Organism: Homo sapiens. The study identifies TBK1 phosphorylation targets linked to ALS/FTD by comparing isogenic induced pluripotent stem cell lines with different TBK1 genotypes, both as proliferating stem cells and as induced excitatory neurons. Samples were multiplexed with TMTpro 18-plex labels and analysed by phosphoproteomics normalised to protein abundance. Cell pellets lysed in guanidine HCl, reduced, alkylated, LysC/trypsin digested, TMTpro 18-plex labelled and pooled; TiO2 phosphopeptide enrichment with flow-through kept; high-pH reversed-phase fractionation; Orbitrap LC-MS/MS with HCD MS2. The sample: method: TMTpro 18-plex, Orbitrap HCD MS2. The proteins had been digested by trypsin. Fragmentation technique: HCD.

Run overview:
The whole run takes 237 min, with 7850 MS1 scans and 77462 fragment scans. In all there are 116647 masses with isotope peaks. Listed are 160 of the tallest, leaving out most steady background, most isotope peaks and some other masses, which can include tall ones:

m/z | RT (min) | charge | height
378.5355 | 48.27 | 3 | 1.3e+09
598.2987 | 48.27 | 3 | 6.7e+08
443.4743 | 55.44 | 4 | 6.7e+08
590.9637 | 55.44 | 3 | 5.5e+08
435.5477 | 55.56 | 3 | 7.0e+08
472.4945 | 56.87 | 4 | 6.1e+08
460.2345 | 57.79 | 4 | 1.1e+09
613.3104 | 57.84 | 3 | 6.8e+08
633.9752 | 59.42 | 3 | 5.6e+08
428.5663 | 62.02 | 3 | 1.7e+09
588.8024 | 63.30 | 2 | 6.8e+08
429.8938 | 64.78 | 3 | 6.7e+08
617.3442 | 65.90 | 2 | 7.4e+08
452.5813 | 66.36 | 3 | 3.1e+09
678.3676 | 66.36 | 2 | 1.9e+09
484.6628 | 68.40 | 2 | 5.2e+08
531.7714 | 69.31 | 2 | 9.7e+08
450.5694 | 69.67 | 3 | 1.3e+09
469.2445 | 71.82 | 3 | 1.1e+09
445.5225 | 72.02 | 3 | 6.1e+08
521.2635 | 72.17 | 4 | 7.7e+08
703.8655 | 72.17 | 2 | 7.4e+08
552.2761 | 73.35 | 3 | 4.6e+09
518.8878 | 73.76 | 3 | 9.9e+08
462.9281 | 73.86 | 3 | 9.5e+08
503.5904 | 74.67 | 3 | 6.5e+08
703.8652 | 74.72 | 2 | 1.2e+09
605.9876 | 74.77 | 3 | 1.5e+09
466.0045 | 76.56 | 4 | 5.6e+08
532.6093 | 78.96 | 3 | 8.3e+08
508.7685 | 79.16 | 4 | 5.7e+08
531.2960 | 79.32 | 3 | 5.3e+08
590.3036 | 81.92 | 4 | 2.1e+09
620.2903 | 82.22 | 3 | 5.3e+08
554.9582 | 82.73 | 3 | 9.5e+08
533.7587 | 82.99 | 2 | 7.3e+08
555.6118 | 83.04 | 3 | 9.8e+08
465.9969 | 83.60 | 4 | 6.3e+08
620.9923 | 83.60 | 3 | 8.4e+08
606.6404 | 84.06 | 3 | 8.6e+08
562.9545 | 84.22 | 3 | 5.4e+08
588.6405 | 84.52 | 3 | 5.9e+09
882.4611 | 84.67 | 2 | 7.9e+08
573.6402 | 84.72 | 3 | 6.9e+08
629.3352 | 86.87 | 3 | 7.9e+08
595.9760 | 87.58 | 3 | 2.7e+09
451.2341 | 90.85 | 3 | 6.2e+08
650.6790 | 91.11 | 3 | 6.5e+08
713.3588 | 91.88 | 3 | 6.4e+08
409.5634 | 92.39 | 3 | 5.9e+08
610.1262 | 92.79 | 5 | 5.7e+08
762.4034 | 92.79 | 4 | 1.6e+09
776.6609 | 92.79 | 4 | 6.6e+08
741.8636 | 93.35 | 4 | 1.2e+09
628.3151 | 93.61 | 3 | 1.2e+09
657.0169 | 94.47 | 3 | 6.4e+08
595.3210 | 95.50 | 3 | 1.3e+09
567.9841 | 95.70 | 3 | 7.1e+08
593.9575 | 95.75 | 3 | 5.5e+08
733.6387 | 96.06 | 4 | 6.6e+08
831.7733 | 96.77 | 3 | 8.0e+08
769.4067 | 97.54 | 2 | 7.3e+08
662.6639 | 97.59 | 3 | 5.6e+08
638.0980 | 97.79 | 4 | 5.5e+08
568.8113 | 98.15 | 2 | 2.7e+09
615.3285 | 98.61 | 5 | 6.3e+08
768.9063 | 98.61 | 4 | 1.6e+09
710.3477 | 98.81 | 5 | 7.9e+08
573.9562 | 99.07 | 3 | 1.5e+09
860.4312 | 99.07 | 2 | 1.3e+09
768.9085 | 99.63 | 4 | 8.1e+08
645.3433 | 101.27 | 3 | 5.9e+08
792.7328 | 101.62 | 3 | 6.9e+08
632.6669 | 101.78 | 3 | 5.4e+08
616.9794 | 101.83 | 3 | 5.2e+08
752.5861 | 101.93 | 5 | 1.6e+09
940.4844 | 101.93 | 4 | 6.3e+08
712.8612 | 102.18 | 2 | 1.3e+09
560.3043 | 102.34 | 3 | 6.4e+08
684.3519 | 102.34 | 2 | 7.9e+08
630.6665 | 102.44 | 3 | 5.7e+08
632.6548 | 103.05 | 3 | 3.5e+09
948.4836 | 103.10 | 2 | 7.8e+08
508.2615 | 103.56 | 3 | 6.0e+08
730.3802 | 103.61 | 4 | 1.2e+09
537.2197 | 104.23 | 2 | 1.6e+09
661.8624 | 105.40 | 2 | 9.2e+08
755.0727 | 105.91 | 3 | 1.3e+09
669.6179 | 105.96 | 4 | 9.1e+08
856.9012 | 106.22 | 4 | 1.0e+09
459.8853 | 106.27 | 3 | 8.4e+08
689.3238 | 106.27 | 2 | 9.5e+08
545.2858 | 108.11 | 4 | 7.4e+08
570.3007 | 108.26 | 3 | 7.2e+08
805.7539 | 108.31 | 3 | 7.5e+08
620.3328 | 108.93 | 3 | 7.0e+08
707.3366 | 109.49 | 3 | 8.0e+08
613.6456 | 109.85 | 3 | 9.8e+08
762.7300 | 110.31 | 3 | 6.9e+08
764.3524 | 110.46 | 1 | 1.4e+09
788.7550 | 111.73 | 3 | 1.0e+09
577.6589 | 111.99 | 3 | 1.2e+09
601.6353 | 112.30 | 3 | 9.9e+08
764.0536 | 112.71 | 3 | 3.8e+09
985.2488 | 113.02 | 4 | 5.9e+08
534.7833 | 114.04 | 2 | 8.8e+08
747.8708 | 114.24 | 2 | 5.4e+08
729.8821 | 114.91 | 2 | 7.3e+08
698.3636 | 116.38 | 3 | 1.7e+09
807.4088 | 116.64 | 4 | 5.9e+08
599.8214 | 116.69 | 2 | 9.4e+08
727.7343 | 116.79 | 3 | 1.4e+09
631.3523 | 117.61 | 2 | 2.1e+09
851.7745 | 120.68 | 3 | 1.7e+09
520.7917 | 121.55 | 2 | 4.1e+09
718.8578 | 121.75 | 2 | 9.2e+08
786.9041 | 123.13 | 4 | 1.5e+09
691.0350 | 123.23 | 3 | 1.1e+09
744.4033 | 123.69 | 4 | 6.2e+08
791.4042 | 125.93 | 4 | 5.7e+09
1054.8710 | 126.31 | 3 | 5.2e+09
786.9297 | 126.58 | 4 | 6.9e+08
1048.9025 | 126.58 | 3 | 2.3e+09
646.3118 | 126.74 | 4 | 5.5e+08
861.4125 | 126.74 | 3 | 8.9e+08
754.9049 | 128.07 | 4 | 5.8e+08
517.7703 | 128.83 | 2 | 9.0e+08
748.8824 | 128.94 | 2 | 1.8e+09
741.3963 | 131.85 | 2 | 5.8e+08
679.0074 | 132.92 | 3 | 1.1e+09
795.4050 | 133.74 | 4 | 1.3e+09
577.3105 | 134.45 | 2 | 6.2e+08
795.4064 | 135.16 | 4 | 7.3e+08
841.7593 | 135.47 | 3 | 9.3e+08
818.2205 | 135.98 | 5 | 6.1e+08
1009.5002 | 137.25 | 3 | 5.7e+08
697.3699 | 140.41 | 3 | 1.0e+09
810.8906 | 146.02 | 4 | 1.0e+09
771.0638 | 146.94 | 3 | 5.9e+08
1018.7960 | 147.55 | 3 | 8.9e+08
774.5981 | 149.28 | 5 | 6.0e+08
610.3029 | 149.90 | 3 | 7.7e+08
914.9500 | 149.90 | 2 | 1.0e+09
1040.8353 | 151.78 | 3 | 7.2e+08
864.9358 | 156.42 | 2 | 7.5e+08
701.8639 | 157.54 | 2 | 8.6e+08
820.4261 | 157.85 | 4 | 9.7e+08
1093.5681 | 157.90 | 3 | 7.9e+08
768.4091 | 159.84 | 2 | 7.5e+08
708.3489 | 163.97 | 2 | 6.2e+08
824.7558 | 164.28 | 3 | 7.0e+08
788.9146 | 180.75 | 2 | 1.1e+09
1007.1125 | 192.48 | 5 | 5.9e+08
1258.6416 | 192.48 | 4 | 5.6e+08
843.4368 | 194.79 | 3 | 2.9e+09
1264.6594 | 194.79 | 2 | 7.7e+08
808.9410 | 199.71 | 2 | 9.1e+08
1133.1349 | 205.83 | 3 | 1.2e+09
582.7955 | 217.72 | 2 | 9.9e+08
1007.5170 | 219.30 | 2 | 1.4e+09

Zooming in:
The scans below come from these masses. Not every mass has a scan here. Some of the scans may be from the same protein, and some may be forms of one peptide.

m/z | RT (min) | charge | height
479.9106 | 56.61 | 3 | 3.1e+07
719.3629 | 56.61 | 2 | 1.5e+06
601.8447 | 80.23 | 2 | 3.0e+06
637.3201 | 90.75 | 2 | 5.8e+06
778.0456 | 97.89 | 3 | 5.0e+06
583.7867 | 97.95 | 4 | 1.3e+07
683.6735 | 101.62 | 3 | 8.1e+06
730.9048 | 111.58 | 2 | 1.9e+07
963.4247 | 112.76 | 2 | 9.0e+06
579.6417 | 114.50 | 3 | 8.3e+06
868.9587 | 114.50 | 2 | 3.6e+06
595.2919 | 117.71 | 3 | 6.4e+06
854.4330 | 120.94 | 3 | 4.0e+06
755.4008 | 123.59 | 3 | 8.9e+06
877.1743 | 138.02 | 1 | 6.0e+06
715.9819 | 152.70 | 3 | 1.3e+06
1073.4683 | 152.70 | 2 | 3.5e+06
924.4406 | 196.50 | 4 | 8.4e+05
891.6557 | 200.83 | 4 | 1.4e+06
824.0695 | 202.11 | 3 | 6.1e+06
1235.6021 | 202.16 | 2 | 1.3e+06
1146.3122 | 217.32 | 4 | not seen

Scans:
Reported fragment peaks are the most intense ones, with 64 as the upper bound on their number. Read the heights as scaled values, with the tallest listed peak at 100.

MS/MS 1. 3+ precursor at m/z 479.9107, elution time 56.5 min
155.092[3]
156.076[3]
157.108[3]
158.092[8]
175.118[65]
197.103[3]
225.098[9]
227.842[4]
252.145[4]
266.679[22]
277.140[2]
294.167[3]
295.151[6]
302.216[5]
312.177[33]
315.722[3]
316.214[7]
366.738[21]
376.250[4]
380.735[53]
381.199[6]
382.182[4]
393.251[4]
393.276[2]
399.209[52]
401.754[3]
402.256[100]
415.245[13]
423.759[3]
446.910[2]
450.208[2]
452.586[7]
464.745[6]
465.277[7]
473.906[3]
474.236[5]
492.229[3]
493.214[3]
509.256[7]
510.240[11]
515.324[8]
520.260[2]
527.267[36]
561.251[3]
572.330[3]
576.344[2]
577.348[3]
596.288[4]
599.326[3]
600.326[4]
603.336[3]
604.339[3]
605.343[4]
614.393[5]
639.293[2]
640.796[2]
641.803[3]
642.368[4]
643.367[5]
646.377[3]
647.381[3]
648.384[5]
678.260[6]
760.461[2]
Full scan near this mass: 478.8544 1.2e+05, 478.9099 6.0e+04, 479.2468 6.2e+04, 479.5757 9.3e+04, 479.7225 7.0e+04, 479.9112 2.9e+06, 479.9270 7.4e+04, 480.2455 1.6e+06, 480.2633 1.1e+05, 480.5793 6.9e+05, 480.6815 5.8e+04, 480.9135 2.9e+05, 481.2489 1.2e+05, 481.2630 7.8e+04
Suggested sequence: (tmtpro)-ARVEC(triox)QSHR (0.90)
Protein: Proteasome subunit alpha type-7 (PSMA7, O14818)
Ions assigned: y1 = 175.118, y2 = 312.177, y3 = 399.209, y4 = 527.267, y5 = 678.260, b1 = 376.250, b2^2+ = 266.679, b3^2+ = 316.214, b4 = 760.461, b4^2+ = 380.735, b6^2+ = 520.260, y1-H2O = 157.108, y1-NH3 = 158.092, y2-H2O = 294.167, y2-NH3 = 295.151, y3-H2O = 381.199, y3-NH3 = 382.182, y4-H2O = 509.256, y4-NH3 = 510.240, b2-NH3 = 515.324, b3-NH3 = 614.393, precursor-H2O^3+ = 473.906, precursor-NH3^3+ = 474.236, internal SH-CO = 197.103, internal SH = 225.098

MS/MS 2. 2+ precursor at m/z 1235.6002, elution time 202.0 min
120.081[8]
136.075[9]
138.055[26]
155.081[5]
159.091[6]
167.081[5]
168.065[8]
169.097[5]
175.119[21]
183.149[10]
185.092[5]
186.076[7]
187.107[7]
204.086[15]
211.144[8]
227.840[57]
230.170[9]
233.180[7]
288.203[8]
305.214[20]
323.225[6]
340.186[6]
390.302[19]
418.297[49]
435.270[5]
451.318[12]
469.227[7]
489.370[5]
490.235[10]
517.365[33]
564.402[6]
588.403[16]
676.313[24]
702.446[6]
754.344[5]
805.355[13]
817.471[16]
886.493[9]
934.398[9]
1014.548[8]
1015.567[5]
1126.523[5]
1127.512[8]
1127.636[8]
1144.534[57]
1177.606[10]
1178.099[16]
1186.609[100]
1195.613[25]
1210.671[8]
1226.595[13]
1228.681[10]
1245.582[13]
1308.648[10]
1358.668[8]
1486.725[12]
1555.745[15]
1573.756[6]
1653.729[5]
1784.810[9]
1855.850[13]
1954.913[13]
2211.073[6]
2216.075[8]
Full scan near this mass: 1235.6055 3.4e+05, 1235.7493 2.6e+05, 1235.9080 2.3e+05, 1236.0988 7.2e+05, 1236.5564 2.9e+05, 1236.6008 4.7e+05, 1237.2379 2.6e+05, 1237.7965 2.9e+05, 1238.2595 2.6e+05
Suggested sequence: (tmtpro)-LVANDS(ph)QLTPLEEWSNNR (0.99)
Protein: Outer kinetochore KNL1 complex subunit KNL1 (KNL1, Q8NG31)
Ions assigned: y1 = 175.119, y4 = 490.235, y5 = 676.313, y6 = 805.355, y7 = 934.398, y9 = 1144.534, y10 = 1245.582, y11 = 1358.668, y12 = 1486.725, y13 = 1653.729, b1 = 418.297, b2 = 517.365, b3 = 588.403, b4 = 702.446, b5 = 817.471, y9-H2O = 1126.523, y9-NH3 = 1127.512, y13-H3PO4 = 1555.745, y15-H3PO4 = 1784.810, y16-H3PO4 = 1855.850, y17-H3PO4 = 1954.913, b6-H3PO4 = 886.493, b7-H3PO4 = 1014.548, b8-H3PO4 = 1127.636, b9-H3PO4 = 1228.681, b9-H2O = 1308.648, a1 = 390.302, a2 = 489.370, precursor-H3PO4^2+ = 1186.609, precursor-H2O^2+ = 1226.595, internal PL-CO = 183.149, internal PL = 211.144, internal PLE = 340.186, internal PLEE = 469.227, imm(W) = 159.091, whole tag = 305.214

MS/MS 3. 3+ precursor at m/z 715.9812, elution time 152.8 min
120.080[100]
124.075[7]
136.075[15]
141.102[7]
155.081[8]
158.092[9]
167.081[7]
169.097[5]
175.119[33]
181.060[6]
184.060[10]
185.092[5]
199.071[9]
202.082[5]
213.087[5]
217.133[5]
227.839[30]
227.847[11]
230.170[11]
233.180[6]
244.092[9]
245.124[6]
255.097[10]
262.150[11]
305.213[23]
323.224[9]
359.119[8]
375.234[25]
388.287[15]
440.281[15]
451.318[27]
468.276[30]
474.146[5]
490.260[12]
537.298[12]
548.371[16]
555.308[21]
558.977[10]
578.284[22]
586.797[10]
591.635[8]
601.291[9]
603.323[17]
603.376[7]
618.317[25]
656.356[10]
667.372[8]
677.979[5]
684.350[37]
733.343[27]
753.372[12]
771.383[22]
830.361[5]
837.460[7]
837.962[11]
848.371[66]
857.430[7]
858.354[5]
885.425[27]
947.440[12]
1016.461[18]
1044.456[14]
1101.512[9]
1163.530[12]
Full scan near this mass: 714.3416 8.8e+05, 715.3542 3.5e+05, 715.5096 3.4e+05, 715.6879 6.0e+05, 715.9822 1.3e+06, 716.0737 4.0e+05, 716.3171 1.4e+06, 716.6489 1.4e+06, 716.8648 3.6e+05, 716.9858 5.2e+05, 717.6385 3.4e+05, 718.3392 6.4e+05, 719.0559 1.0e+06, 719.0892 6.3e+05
Suggested sequence: (tmtpro)-YSESNFS(ph)VDDQDLSR (0.99)
Protein: Brefeldin A-inhibited guanine nucleotide-exchange protein 3 (ARFGEF3, Q5TH69)
Ions assigned: y1 = 175.119, y2 = 262.150, y3 = 375.234, y4 = 490.260, y5 = 618.317, y6 = 733.343, y7 = 848.371, y8 = 947.440, b1 = 468.276, b2 = 555.308, b3 = 684.350, b4 = 771.383, b5 = 885.425, y1-NH3 = 158.092, y2-NH3 = 245.124, y5-NH3 = 601.291, y7-H2O = 830.361, y9-H3PO4 = 1016.461, y10-H3PO4 = 1163.530, b2-H2O = 537.298, b4-H2O = 753.372, b7-H3PO4 = 1101.512, a1 = 440.281, a3 = 656.356, a5 = 857.430, internal SN = 202.082, internal DQ = 244.092, internal DDQ = 359.119, internal DDQD = 474.146, imm(F) = 120.080, imm(Y) = 136.075, whole tag = 305.213

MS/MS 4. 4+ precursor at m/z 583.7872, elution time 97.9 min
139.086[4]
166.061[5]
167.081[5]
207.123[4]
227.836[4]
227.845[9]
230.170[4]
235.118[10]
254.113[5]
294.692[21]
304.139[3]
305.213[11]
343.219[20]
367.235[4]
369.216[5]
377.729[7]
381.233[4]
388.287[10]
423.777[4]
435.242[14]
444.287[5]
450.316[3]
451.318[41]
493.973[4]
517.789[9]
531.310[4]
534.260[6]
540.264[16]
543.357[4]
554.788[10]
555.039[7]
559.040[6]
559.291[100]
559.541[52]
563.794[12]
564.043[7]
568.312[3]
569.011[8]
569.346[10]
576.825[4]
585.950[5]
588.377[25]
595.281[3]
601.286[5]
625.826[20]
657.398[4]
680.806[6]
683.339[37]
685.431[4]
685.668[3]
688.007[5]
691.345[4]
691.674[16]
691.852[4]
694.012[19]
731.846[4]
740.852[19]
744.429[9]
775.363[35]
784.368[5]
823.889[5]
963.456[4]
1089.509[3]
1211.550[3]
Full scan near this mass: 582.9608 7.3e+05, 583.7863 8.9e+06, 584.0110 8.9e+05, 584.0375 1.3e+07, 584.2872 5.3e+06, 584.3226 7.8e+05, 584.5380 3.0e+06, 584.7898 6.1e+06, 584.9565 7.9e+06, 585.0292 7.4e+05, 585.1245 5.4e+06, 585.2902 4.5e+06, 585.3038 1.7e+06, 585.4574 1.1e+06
Suggested sequence: (tmtpro)-RVNSLC(cam)TDDDS(ph)PHK(tmtpro) (0.99)
Protein: Glutamate receptor ionotropic, delta-2 (GRID2, O43424)
Ions assigned: y1 = 451.318, y2 = 588.377, y2^2+ = 294.692, y3 = 685.431, y3^2+ = 343.219, b4^2+ = 381.233, b6^2+ = 517.789, b7^2+ = 568.312, b8^2+ = 625.826, b9^2+ = 683.339, b10^2+ = 740.852, y4-H3PO4^2+ = 377.729, y5-H3PO4^2+ = 435.242, y9-H3PO4^2+ = 680.806, b2-NH3 = 543.357, b3-NH3 = 657.398, b4-NH3 = 744.429, b10-H2O^2+ = 731.846, b11-H3PO4^2+ = 775.363, b12-H3PO4^2+ = 823.889, precursor-H3PO4^4+ = 559.291, internal PH-CO = 207.123, internal PH = 235.118, whole tag = 305.213, precursor-H3PO4^4+ isotope = 559.541

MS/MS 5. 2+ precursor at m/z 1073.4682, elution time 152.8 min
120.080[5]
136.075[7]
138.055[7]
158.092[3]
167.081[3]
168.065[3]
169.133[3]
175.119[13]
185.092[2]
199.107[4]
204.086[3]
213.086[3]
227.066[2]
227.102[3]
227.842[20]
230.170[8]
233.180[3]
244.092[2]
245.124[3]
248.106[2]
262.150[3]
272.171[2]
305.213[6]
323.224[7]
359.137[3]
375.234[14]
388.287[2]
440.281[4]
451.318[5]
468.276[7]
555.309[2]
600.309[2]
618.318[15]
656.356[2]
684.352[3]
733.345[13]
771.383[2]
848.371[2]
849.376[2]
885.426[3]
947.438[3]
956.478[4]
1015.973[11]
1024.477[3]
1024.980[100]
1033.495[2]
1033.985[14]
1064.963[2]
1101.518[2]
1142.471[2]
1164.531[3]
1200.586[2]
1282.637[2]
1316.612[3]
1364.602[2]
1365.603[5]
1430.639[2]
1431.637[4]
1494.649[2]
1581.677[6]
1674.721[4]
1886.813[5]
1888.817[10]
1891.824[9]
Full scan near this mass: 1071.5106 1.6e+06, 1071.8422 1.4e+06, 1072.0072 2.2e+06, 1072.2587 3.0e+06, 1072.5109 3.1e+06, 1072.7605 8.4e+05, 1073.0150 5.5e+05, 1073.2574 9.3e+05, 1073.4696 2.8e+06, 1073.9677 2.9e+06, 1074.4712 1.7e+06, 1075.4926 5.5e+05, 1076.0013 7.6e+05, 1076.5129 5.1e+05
The same neutral mass as scan 3, at another charge and at about the same time. Recurring here: scan 3's b5, y1, y2, y3, y5, y6, y7 and y8.
Suggested sequence: (tmtpro)-YSESNFS(ph)VDDQDLSR (0.99)
Protein: Brefeldin A-inhibited guanine nucleotide-exchange protein 3 (ARFGEF3, Q5TH69)
Ions assigned: y1 = 175.119, y2 = 262.150, y3 = 375.234, y5 = 618.318, y6 = 733.345, y7 = 848.371, y8 = 947.438, b1 = 468.276, b2 = 555.309, b3 = 684.352, b4 = 771.383, b5 = 885.426, y1-NH3 = 158.092, y2-NH3 = 245.124, y5-H2O = 600.309, y12-H3PO4 = 1364.602, b7-H3PO4 = 1101.518, b8-H3PO4 = 1200.586, b10-H3PO4 = 1430.639, a1 = 440.281, a3 = 656.356, precursor-H3PO4^2+ = 1024.477, imm(F) = 120.080, imm(Y) = 136.075, whole tag = 305.213, y7 isotope = 849.376

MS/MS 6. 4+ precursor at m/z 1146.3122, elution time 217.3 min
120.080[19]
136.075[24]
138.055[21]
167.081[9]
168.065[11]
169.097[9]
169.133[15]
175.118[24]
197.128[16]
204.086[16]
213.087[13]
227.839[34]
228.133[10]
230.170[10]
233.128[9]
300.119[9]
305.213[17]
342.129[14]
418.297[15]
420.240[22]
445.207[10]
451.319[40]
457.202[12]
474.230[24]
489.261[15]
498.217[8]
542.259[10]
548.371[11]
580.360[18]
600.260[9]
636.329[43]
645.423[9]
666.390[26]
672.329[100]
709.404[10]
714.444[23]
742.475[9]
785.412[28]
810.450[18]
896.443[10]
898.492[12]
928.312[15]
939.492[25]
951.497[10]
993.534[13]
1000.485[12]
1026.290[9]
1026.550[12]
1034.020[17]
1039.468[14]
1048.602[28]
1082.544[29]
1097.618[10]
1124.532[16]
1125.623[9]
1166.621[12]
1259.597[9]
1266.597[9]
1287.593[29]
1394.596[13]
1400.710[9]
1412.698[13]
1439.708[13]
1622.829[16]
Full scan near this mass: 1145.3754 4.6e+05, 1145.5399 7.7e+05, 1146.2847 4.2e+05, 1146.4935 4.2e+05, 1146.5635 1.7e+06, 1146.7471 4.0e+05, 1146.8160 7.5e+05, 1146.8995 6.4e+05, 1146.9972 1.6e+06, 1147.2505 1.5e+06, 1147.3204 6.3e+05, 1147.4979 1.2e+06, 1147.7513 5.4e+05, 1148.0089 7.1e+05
Suggested sequence: (tmtpro)-LNLS(ph)PSQYINEENLPVYPDEINSSDSINIETEEK(tmtpro) (0.85)
Protein: Outer kinetochore KNL1 complex subunit KNL1 (KNL1, Q8NG31)
Ions assigned: y1 = 451.319, y2 = 580.360, y3 = 709.404, y4 = 810.450, y5 = 939.492, y7 = 1166.621, b1 = 418.297, b3 = 645.423, b9 = 1400.710, b4-H3PO4 = 714.444, imm(Y) = 136.075, whole tag = 305.213

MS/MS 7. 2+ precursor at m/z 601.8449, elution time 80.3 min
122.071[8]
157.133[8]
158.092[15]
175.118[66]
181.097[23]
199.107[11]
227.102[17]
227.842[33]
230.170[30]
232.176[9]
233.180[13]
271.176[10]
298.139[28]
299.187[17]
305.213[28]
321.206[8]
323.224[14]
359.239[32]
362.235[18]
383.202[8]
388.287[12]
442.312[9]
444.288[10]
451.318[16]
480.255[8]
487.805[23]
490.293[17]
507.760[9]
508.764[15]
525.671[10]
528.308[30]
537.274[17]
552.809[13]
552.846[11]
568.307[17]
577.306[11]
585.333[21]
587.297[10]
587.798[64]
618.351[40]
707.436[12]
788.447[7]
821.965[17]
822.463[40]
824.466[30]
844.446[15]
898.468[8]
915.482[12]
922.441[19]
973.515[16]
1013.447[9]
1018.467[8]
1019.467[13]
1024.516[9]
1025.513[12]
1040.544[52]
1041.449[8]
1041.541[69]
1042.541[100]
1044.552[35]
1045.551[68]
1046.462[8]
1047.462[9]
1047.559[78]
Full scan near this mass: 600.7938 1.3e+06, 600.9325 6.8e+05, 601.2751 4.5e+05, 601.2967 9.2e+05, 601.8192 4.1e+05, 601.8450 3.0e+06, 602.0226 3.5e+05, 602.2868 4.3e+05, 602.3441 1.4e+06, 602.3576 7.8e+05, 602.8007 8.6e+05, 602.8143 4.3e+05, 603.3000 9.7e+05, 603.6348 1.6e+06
Suggested sequence: (tmtpro)-GQQPEAIR (0.99)
Protein: EH domain-containing protein 2 (EHD2, Q9NZN4)
Ions assigned: y1 = 175.118, y3 = 359.239, y5 = 585.333, b1 = 362.235, b2 = 490.293, b3 = 618.351, b5 = 844.446, b6 = 915.482, y1-NH3 = 158.092, y2-NH3 = 271.176, y5-NH3 = 568.307, whole tag = 305.213

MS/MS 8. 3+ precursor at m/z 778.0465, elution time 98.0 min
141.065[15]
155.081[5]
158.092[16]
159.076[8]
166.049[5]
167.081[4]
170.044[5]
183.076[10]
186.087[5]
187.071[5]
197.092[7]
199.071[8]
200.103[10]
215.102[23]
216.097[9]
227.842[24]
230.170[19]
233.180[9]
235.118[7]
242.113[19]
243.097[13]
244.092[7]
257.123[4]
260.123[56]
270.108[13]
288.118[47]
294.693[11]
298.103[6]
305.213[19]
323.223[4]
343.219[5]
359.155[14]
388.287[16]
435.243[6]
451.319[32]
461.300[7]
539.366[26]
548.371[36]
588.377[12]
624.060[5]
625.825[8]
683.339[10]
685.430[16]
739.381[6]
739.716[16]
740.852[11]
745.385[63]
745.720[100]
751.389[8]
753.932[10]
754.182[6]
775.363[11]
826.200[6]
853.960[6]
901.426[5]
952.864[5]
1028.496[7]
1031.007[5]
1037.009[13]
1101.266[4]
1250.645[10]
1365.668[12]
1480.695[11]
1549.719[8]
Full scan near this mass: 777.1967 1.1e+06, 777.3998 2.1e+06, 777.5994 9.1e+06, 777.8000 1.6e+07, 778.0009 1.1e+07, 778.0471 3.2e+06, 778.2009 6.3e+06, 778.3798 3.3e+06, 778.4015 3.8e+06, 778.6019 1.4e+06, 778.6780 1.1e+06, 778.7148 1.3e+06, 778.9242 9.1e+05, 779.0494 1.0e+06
Same neutral mass as scan 4, in a different charge state and at about the same time. The peaks in common include scan 4's b8^2+, b9^2+, b10^2+, y1, y2, y2^2+, y3 and y3^2+.
Suggested sequence: (tmtpro)-RVNSLC(cam)TDDDS(ph)PHK(tmtpro) (0.90)
Protein: Glutamate receptor ionotropic, delta-2 (GRID2, O43424)
Ions assigned: y1 = 451.319, y2 = 588.377, y2^2+ = 294.693, y3 = 685.430, y3^2+ = 343.219, b8 = 1250.645, b8^2+ = 625.825, b9 = 1365.668, b9^2+ = 683.339, b10 = 1480.695, b10^2+ = 740.852, y5-H3PO4^2+ = 435.243, b11-H3PO4 = 1549.719, b11-H3PO4^2+ = 775.363, precursor-H3PO4^3+ = 745.385, whole tag = 305.213, precursor-H3PO4^3+ isotope = 745.720

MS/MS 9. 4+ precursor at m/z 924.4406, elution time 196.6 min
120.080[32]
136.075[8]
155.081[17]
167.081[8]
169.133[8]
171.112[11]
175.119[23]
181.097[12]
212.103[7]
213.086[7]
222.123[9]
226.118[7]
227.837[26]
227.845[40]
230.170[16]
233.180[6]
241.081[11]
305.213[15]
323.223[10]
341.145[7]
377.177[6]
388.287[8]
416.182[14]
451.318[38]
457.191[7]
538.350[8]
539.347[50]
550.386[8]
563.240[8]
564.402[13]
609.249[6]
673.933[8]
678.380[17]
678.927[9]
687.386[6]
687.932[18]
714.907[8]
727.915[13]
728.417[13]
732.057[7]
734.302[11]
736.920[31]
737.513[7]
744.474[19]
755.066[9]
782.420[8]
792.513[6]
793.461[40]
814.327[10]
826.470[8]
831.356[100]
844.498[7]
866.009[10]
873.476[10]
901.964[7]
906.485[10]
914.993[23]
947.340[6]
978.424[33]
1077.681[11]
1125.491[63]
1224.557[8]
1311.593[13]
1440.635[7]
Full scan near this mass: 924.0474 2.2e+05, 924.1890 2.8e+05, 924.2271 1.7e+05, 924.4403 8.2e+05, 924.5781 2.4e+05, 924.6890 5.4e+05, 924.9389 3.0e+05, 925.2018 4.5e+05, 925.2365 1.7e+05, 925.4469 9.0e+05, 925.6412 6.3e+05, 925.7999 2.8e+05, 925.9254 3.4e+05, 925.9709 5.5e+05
Suggested sequence: (tmtpro)-K(tmtpro)SLGT(ph)PTVIC(cam)T(ph)PTEESVFFPGNGESDR with an M+1 precursor (0.75) or (tmtpro)-K(tmtpro)S(ph)LGTPTVIC(cam)T(ph)PTEESVFFPGNGESDR with an M+1 precursor (0.15) or (tmtpro)-K(tmtpro)SLGT(ph)PTVIC(cam)TPT(ph)EESVFFPGNGESDR with an M+1 precursor (0.05)
Protein: Outer kinetochore KNL1 complex subunit KNL1 (KNL1, Q8NG31)
Ions assigned for the leading candidate: y1 = 175.119, y3 = 377.177, y5 = 563.240, y7 = 734.302, y8 = 831.356, y8^2+ = 416.182, y9 = 978.424, y10 = 1125.491, y11 = 1224.557, y12 = 1311.593, y13 = 1440.635, b1 = 737.513, b7^2+ = 687.386, b8^2+ = 736.920, b9^2+ = 793.461, b10^2+ = 873.476, y8-NH3 = 814.327, b5-H3PO4 = 1077.681, b5-H3PO4^2+ = 539.347, b7-H2O^2+ = 678.380, b8-H3PO4^2+ = 687.932, b8-H2O^2+ = 727.915, b9-H3PO4^2+ = 744.474, b11-H3PO4^2+ = 914.993, internal PG = 155.081, internal LG = 171.112, internal PTEE = 457.191, imm(F) = 120.080, whole tag = 305.213, b8-H2O^2+ isotope = 728.417

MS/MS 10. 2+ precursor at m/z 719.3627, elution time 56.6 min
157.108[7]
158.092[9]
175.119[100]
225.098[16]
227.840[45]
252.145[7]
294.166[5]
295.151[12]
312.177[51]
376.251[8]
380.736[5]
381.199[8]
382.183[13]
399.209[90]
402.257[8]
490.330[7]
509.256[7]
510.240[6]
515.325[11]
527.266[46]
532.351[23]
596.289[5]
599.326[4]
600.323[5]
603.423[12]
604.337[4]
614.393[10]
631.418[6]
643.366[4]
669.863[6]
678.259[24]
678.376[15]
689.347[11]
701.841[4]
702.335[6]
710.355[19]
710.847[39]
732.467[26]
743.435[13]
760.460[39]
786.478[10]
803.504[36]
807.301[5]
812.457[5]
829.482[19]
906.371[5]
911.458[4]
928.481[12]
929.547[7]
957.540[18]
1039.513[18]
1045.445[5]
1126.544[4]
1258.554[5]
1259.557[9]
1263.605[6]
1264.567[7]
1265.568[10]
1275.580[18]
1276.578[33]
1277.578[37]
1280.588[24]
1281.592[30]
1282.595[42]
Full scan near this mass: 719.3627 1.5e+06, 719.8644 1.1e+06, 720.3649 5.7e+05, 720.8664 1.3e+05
Same neutral mass as scan 1, in a different charge state and at about the same time. Shared peaks include that scan's b1, b4, b4^2+, y1, y2, y3, y4 and y5.
Suggested sequence: (tmtpro)-ARVEC(triox)QSHR (0.90)
Protein: Proteasome subunit alpha type-7 (PSMA7, O14818)
Ions assigned: y1 = 175.119, y2 = 312.177, y3 = 399.209, y4 = 527.266, y5 = 678.259, y6 = 807.301, y7 = 906.371, b1 = 376.251, b2 = 532.351, b3 = 631.418, b4 = 760.460, b4^2+ = 380.736, b5 = 911.458, b6 = 1039.513, b7 = 1126.544, b8 = 1263.605, y1-H2O = 157.108, y1-NH3 = 158.092, y2-H2O = 294.166, y2-NH3 = 295.151, y3-H2O = 381.199, y3-NH3 = 382.183, y4-H2O = 509.256, y4-NH3 = 510.240, y8-NH3 = 1045.445, b2-NH3 = 515.325, b3-NH3 = 614.393, b4-NH3 = 743.435, a3 = 603.423, a4 = 732.467, precursor-H2O^2+ = 710.355, precursor-NH3^2+ = 710.847, internal SH = 225.098

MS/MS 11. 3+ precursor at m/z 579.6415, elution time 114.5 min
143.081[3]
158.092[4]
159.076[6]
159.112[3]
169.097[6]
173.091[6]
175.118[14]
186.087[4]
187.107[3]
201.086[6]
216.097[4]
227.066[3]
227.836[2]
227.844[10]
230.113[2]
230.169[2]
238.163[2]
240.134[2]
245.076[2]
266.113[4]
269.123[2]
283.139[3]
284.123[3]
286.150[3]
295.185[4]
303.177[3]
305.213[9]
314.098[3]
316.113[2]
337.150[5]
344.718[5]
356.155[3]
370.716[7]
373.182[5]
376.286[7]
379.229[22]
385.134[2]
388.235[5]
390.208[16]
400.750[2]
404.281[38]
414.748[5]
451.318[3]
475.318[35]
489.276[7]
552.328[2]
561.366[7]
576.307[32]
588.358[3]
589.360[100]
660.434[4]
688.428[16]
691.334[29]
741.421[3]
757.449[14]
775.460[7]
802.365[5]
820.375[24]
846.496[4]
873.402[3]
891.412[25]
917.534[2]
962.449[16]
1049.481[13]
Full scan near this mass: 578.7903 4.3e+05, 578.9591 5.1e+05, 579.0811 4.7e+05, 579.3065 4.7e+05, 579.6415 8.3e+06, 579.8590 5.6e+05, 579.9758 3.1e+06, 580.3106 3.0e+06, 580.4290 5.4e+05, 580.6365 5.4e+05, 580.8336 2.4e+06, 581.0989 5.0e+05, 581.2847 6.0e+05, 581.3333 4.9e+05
Suggested sequence: (tmtpro)-VANVSAAEDSVSQR (0.99)
Protein: Probable ATP-dependent RNA helicase DDX56 (DDX56, Q9NY93)
Ions assigned: y1 = 175.118, y2 = 303.177, y3 = 390.208, y4 = 489.276, y5 = 576.307, y6 = 691.334, y7 = 820.375, y8 = 891.412, y9 = 962.449, y10 = 1049.481, b1 = 404.281, b2 = 475.318, b3 = 589.360, b4 = 688.428, b5 = 775.460, b6 = 846.496, b7 = 917.534, y1-NH3 = 158.092, y2-NH3 = 286.150, y3-NH3 = 373.182, y7-H2O = 802.365, y8-H2O = 873.402, b5-H2O = 757.449, a1 = 376.286, a3 = 561.366, a4 = 660.434, internal AA = 143.081, internal SA = 159.076, internal VS-CO = 159.112, internal VS-H2O = 169.097, internal AE-CO = 173.091, internal AN = 186.087, internal VS = 187.107, internal AE = 201.086, internal SQ = 216.097, internal ED-H2O = 227.066, internal SAA = 230.113, internal ED = 245.076, internal AED = 316.113, whole tag = 305.213

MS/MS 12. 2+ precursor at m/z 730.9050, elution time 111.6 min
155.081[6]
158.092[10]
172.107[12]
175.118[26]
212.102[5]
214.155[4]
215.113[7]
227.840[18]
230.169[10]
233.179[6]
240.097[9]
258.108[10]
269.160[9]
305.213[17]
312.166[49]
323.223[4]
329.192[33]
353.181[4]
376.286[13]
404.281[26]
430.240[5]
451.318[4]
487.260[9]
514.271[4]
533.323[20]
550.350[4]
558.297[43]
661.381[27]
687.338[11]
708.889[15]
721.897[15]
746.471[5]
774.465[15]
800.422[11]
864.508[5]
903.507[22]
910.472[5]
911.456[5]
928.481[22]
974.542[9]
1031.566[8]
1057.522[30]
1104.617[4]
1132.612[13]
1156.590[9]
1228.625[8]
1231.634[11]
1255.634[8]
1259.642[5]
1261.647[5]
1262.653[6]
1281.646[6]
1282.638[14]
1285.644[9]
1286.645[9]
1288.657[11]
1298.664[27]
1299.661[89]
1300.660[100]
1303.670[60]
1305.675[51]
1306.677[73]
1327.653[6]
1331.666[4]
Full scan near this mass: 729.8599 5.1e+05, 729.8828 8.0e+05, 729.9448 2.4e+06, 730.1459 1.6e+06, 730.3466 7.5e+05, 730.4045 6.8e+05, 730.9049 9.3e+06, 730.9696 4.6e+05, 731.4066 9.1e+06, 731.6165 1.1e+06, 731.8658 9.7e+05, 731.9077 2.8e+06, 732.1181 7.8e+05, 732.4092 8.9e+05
Suggested sequence: (tmtpro)-VEQIEAGTPGR (0.99)
Protein: Thioredoxin reductase 1, cytoplasmic (TXNRD1, Q16881)
Ions assigned: y1 = 175.118, y3 = 329.192, y4 = 430.240, y5 = 487.260, y6 = 558.297, y7 = 687.338, y8 = 800.422, y9 = 928.481, y10 = 1057.522, b1 = 404.281, b2 = 533.323, b3 = 661.381, b4 = 774.465, b5 = 903.507, b6 = 974.542, b7 = 1031.566, b8 = 1132.612, y1-NH3 = 158.092, y2-NH3 = 215.113, y3-NH3 = 312.166, y9-H2O = 910.472, y9-NH3 = 911.456, a1 = 376.286, a4 = 746.471, a8 = 1104.617, precursor-H2O^2+ = 721.897, internal EAG-H2O = 240.097, internal EAG = 258.108, whole tag = 305.213

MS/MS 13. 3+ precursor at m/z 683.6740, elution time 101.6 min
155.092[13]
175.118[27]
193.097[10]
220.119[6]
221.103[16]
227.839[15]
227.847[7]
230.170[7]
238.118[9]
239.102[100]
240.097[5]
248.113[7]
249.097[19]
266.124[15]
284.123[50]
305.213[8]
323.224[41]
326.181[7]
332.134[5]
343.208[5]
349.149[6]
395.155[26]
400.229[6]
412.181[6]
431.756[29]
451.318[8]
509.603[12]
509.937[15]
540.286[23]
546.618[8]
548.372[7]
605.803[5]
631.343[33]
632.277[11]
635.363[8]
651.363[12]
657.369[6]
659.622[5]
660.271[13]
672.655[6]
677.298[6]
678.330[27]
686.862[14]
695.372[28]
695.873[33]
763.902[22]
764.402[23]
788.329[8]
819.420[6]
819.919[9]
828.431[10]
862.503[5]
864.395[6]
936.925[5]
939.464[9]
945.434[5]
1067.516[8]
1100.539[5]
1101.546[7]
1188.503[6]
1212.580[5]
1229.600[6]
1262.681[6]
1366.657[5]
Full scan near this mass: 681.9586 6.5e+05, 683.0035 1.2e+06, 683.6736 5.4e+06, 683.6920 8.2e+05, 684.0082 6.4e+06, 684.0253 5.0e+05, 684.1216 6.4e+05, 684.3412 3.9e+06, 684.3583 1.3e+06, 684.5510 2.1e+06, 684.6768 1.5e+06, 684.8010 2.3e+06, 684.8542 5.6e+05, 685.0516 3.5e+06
Suggested sequence: no confident match

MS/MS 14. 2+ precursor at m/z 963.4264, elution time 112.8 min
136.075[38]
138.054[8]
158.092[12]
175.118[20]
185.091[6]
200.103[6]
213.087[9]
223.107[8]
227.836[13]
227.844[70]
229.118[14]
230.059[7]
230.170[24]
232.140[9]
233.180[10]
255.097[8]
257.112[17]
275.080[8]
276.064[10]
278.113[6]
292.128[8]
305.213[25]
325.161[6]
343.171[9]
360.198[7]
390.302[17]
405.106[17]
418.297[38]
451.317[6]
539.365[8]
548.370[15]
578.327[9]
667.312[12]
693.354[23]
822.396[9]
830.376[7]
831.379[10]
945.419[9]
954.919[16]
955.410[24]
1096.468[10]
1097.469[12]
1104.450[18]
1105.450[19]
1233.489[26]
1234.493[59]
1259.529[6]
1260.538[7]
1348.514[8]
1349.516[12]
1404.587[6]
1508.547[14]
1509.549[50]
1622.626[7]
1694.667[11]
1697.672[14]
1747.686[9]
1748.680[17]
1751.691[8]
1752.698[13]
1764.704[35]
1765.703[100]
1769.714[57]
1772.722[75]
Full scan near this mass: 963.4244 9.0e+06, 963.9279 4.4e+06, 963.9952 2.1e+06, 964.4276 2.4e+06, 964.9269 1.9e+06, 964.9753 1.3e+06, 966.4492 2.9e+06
Suggested sequence: (tmtpro)-IC(cam)DEC(cam)NYGSYQGR (0.99)
Protein: PHD finger-like domain-containing protein 5A (PHF5A, Q7RTV0)
Ions assigned: y1 = 175.118, y2 = 232.140, y3 = 360.198, y6 = 667.312, y7 = 830.376, y9 = 1104.450, y10 = 1233.489, y11 = 1348.514, y12 = 1508.547, b1 = 418.297, b2 = 578.327, b3 = 693.354, b4 = 822.396, b6 = 1096.468, b7 = 1259.529, y1-NH3 = 158.092, y3-NH3 = 343.171, a1 = 390.302, internal C(cam)DE = 405.106, imm(Y) = 136.075, whole tag = 305.213, b6 isotope = 1097.469, y9 isotope = 1105.450, b7 isotope = 1260.538, y11 isotope = 1349.516

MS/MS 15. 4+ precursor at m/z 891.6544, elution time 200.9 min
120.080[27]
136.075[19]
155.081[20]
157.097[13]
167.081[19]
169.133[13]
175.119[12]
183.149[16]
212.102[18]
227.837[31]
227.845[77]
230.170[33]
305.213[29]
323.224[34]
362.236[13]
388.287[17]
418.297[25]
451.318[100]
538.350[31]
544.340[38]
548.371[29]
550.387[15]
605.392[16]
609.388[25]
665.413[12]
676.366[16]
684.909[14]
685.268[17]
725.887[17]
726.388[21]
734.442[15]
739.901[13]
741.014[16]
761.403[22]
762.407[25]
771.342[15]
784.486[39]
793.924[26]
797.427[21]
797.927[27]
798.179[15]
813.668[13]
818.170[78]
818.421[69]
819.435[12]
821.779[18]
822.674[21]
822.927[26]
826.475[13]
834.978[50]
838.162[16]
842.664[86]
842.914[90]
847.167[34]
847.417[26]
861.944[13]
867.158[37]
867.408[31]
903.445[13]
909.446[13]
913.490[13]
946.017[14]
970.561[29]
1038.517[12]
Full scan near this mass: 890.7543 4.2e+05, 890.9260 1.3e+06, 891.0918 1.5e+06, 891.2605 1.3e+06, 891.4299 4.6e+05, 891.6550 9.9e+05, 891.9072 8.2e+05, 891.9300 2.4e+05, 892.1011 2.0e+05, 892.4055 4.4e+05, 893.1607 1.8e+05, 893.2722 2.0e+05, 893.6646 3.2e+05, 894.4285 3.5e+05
Suggested sequence: none found

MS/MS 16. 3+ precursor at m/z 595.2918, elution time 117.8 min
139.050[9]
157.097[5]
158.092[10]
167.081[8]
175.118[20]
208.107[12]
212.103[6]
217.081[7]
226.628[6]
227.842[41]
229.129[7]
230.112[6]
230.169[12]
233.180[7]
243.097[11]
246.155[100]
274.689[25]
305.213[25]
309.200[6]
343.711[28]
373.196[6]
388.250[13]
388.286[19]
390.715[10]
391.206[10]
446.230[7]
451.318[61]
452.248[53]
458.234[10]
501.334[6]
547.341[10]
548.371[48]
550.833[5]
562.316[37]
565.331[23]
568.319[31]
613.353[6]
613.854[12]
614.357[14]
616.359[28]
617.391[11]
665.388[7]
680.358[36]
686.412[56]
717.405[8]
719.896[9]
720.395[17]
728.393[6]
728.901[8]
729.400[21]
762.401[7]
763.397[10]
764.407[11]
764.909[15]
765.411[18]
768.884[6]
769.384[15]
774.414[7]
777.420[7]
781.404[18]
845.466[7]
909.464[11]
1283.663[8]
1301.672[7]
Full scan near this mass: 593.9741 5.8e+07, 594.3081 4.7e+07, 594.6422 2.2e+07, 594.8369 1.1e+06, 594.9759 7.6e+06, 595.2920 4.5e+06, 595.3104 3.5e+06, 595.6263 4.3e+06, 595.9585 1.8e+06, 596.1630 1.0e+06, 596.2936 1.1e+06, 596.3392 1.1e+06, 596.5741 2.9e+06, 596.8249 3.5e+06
Suggested sequence: (tmtpro)-M(ox)LDTQC(cam)S(ph)PK(tmtpro) (0.99)
Protein: Brefeldin A-inhibited guanine nucleotide-exchange protein 3 (ARFGEF3, Q5TH69)
Ions assigned: y1 = 451.318, y2 = 548.371, y2^2+ = 274.689, b1 = 452.248, b2 = 565.331, b3 = 680.358, b4 = 781.404, b5 = 909.464, y3-H3PO4 = 617.391, y3-H3PO4^2+ = 309.200, y4-H3PO4 = 777.420, b2-CH4SO = 501.334, b3-CH4SO = 616.359, b4-CH4SO = 717.405, b4-H2O = 763.397, b5-CH4SO = 845.466, whole tag = 305.213

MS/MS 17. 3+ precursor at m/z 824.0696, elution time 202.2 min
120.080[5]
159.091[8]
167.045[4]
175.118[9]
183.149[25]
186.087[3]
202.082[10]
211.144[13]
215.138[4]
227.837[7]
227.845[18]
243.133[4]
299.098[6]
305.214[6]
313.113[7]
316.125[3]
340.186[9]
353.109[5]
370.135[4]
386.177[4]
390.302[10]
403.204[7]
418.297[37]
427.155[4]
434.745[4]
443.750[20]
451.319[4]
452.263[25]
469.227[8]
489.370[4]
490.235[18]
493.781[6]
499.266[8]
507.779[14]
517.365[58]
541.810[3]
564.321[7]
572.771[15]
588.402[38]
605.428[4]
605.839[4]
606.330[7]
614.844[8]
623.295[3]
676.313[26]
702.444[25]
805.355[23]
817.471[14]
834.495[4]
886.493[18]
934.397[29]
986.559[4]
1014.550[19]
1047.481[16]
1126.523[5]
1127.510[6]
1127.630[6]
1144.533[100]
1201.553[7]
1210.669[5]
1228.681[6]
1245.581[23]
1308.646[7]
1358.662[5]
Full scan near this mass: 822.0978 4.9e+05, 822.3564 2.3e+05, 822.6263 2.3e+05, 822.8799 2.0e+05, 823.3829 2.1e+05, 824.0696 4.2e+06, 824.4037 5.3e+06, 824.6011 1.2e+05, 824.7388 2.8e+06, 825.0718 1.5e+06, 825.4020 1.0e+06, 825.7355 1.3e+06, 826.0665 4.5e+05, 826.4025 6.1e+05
The same neutral mass as scan 2, in a different charge state and at about the same time. The peaks in common include that scan's y1, y4, y5, y6, y7, y9, y10 and y11.
Suggested sequence: (tmtpro)-LVANDS(ph)QLTPLEEWSNNR (0.99)
Protein: Outer kinetochore KNL1 complex subunit KNL1 (KNL1, Q8NG31)
Ions assigned: y1 = 175.118, y3 = 403.204, y4 = 490.235, y5 = 676.313, y6 = 805.355, y7 = 934.397, y8 = 1047.481, y9 = 1144.533, y9^2+ = 572.771, y10 = 1245.581, y10^2+ = 623.295, y11 = 1358.662, b1 = 418.297, b2 = 517.365, b3 = 588.402, b4 = 702.444, b5 = 817.471, y3-NH3 = 386.177, y9-H2O = 1126.523, y9-NH3 = 1127.510, b6-H3PO4 = 886.493, b7-H3PO4 = 1014.550, b8-H3PO4 = 1127.630, b9-H3PO4 = 1228.681, b9-H2O = 1308.646, a1 = 390.302, a2 = 489.370, internal PL-CO = 183.149, internal AN = 186.087, internal SN = 202.082, internal PL = 211.144, internal LT = 215.138, internal LE = 243.133, internal SNN = 316.125, internal PLE = 340.186, internal PLEE = 469.227, imm(W) = 159.091, whole tag = 305.214

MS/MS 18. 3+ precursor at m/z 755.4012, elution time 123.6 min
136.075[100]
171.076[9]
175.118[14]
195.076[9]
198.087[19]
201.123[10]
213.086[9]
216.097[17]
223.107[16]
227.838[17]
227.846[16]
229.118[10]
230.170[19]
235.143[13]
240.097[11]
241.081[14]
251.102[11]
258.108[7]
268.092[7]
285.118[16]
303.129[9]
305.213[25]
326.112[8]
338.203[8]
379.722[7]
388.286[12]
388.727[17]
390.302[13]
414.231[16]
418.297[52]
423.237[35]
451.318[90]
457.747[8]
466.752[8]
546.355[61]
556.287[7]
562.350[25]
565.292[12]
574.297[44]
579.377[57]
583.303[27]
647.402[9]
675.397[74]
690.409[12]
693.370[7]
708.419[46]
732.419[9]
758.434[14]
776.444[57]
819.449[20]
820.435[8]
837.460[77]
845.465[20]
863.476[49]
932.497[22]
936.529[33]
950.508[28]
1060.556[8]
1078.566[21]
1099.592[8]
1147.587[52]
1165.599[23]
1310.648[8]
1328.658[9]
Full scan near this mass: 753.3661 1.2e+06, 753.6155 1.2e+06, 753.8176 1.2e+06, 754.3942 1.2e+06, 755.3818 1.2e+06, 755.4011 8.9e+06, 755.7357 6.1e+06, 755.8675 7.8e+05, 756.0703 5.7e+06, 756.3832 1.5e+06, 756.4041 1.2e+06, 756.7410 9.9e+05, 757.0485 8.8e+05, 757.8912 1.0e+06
Suggested sequence: (tmtpro)-LQETSSQSYVEEQK(tmtpro) (0.99)
Protein: Protein KRI1 homolog (KRI1, Q8N9T8)
Ions assigned: y1 = 451.318, y2 = 579.377, y3 = 708.419, y4 = 837.460, y5 = 936.529, y6 = 1099.592, b1 = 418.297, b2 = 546.355, b3 = 675.397, b4 = 776.444, b5 = 863.476, b6 = 950.508, b7 = 1078.566, b8 = 1165.599, b9 = 1328.658, y2-NH3 = 562.350, y3-H2O = 690.409, y4-H2O = 819.449, y4-NH3 = 820.435, b4-H2O = 758.434, b5-H2O = 845.465, b6-H2O = 932.497, b7-H2O = 1060.556, b8-H2O = 1147.587, b9-H2O = 1310.648, a1 = 390.302, a3 = 647.402, internal SQ-H2O = 198.087, internal VE-CO = 201.123, internal SQ = 216.097, internal SY-CO = 223.107, internal VE = 229.118, internal QE-H2O = 240.097, internal SY = 251.102, internal QE = 258.108, internal SSQ-H2O = 285.118, internal SSQ = 303.129, imm(Y) = 136.075, whole tag = 305.213

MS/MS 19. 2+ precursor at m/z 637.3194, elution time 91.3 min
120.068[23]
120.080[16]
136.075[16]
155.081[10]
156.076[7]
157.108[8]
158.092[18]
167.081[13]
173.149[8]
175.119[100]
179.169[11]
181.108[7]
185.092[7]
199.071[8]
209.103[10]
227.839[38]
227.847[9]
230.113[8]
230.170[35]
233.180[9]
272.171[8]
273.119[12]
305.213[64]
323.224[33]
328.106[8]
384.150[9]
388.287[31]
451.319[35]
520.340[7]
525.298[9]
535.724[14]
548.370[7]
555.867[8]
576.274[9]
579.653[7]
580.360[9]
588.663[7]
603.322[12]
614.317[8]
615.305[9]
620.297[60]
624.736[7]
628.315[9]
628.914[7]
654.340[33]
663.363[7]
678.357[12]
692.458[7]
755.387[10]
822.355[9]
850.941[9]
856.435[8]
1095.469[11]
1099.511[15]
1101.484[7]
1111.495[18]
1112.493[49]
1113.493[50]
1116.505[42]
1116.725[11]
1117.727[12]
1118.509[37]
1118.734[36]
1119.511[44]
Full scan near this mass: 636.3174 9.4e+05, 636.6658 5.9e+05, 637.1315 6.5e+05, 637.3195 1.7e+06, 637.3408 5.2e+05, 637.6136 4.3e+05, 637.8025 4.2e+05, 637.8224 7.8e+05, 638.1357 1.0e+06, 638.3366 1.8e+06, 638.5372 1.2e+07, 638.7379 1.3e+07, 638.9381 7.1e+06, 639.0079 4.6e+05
Suggested sequence: (tmtpro)-FSDTTQDR (0.98)
Protein: Outer kinetochore KNL1 complex subunit KNL1 (KNL1, Q8NG31)
Ions assigned: y1 = 175.119, y5 = 620.297, y7 = 822.355, b3 = 654.340, b4 = 755.387, b5 = 856.435, b7 = 1099.511, y1-H2O = 157.108, y1-NH3 = 158.092, y2-NH3 = 273.119, precursor-H2O^2+ = 628.315, imm(F) = 120.080, whole tag = 305.213

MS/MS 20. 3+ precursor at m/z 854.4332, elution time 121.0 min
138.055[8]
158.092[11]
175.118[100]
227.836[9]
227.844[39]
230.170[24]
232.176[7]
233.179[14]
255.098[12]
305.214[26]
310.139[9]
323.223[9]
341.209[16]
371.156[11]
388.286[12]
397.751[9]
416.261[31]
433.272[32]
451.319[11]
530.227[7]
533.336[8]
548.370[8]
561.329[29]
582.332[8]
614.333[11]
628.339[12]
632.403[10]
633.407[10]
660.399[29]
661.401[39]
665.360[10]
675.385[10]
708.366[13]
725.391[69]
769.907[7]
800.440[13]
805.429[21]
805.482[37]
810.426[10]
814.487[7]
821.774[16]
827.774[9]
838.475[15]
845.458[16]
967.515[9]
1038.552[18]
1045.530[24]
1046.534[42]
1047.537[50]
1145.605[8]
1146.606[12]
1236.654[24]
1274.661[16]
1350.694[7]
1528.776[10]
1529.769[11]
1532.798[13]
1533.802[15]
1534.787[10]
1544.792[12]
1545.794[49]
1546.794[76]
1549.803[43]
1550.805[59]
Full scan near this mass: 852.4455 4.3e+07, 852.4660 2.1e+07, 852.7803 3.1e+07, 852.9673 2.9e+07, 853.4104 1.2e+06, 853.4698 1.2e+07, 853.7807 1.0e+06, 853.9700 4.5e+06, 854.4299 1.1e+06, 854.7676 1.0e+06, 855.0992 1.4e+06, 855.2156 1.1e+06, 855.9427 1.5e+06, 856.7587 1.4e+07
Suggested sequence: (tmtpro)-RHT(ph)LAM(ox)TNPTAEIPPDLQR (0.99)
Protein: Isoform 4 of Serine/threonine-protein kinase SIK3 (SIK3, Q9Y2K2-8)
Ions assigned: y1 = 175.118, y3 = 416.261, y5 = 628.339, y6 = 725.391, y7 = 838.475, y8 = 967.515, y9 = 1038.552, y11 = 1236.654, y12 = 1350.694, y1-NH3 = 158.092, y6-NH3 = 708.366, y14-CH4SO = 1534.787, b3-H3PO4^2+ = 341.209, b4-H3PO4^2+ = 397.751, b5-H3PO4^2+ = 433.272, b8-H3PO4^2+ = 614.333, precursor-H3PO4^3+ = 821.774, internal PPD = 310.139, whole tag = 305.214

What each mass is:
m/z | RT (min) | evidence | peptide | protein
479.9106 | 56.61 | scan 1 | (tmtpro)-ARVEC(triox)QSHR | PSMA7
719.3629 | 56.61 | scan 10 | (tmtpro)-ARVEC(triox)QSHR | PSMA7
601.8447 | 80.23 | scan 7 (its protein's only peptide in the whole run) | (tmtpro)-GQQPEAIR | EHD2 (rests on one peptide)
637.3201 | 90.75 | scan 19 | (tmtpro)-FSDTTQDR | KNL1
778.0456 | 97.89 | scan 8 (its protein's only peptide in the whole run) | (tmtpro)-RVNSLC(cam)TDDDS(ph)PHK(tmtpro) | GRID2 (rests on one peptide)
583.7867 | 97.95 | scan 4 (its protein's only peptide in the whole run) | (tmtpro)-RVNSLC(cam)TDDDS(ph)PHK(tmtpro) | GRID2 (rests on one peptide)
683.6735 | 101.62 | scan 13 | unknown | -
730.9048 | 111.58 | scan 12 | (tmtpro)-VEQIEAGTPGR | TXNRD1
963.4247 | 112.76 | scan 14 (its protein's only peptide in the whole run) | (tmtpro)-IC(cam)DEC(cam)NYGSYQGR | PHF5A (rests on one peptide)
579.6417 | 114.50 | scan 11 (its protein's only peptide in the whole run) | (tmtpro)-VANVSAAEDSVSQR | DDX56 (rests on one peptide)
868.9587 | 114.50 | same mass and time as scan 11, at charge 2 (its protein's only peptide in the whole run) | (tmtpro)-VANVSAAEDSVSQR | DDX56 (rests on one peptide)
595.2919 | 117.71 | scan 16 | (tmtpro)-M(ox)LDTQC(cam)S(ph)PK(tmtpro) | ARFGEF3
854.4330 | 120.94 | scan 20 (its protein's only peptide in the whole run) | (tmtpro)-RHT(ph)LAM(ox)TNPTAEIPPDLQR | SIK3 (rests on one peptide)
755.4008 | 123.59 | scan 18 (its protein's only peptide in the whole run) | (tmtpro)-LQETSSQSYVEEQK(tmtpro) | KRI1 (rests on one peptide)
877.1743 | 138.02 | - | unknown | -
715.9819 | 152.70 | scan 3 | (tmtpro)-YSESNFS(ph)VDDQDLSR | ARFGEF3
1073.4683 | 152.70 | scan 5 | (tmtpro)-YSESNFS(ph)VDDQDLSR | ARFGEF3
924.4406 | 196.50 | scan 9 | (tmtpro)-K(tmtpro)SLGT(ph)PTVIC(cam)T(ph)PTEESVFFPGNGESDR with an M+1 precursor (site uncertain) | KNL1
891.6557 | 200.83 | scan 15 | unknown | -
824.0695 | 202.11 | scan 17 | (tmtpro)-LVANDS(ph)QLTPLEEWSNNR | KNL1
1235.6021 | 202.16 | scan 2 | (tmtpro)-LVANDS(ph)QLTPLEEWSNNR | KNL1
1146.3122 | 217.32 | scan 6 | (tmtpro)-LNLS(ph)PSQYINEENLPVYPDEINSSDSINIETEEK(tmtpro) | KNL1

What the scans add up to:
- Scans 2, 6, 9, 17 and 19: 4 peptides of Outer kinetochore KNL1 complex subunit KNL1 (KNL1, Q8NG31). These scans cover residues 1007-1051, 1729-1762 and 1810-1817 of its 2342 residues.
- Scans 3, 5 and 16: 2 peptides of Brefeldin A-inhibited guanine nucleotide-exchange protein 3 (ARFGEF3, Q5TH69). These scans cover residues 591-605 and 1670-1678 of its 2177 residues.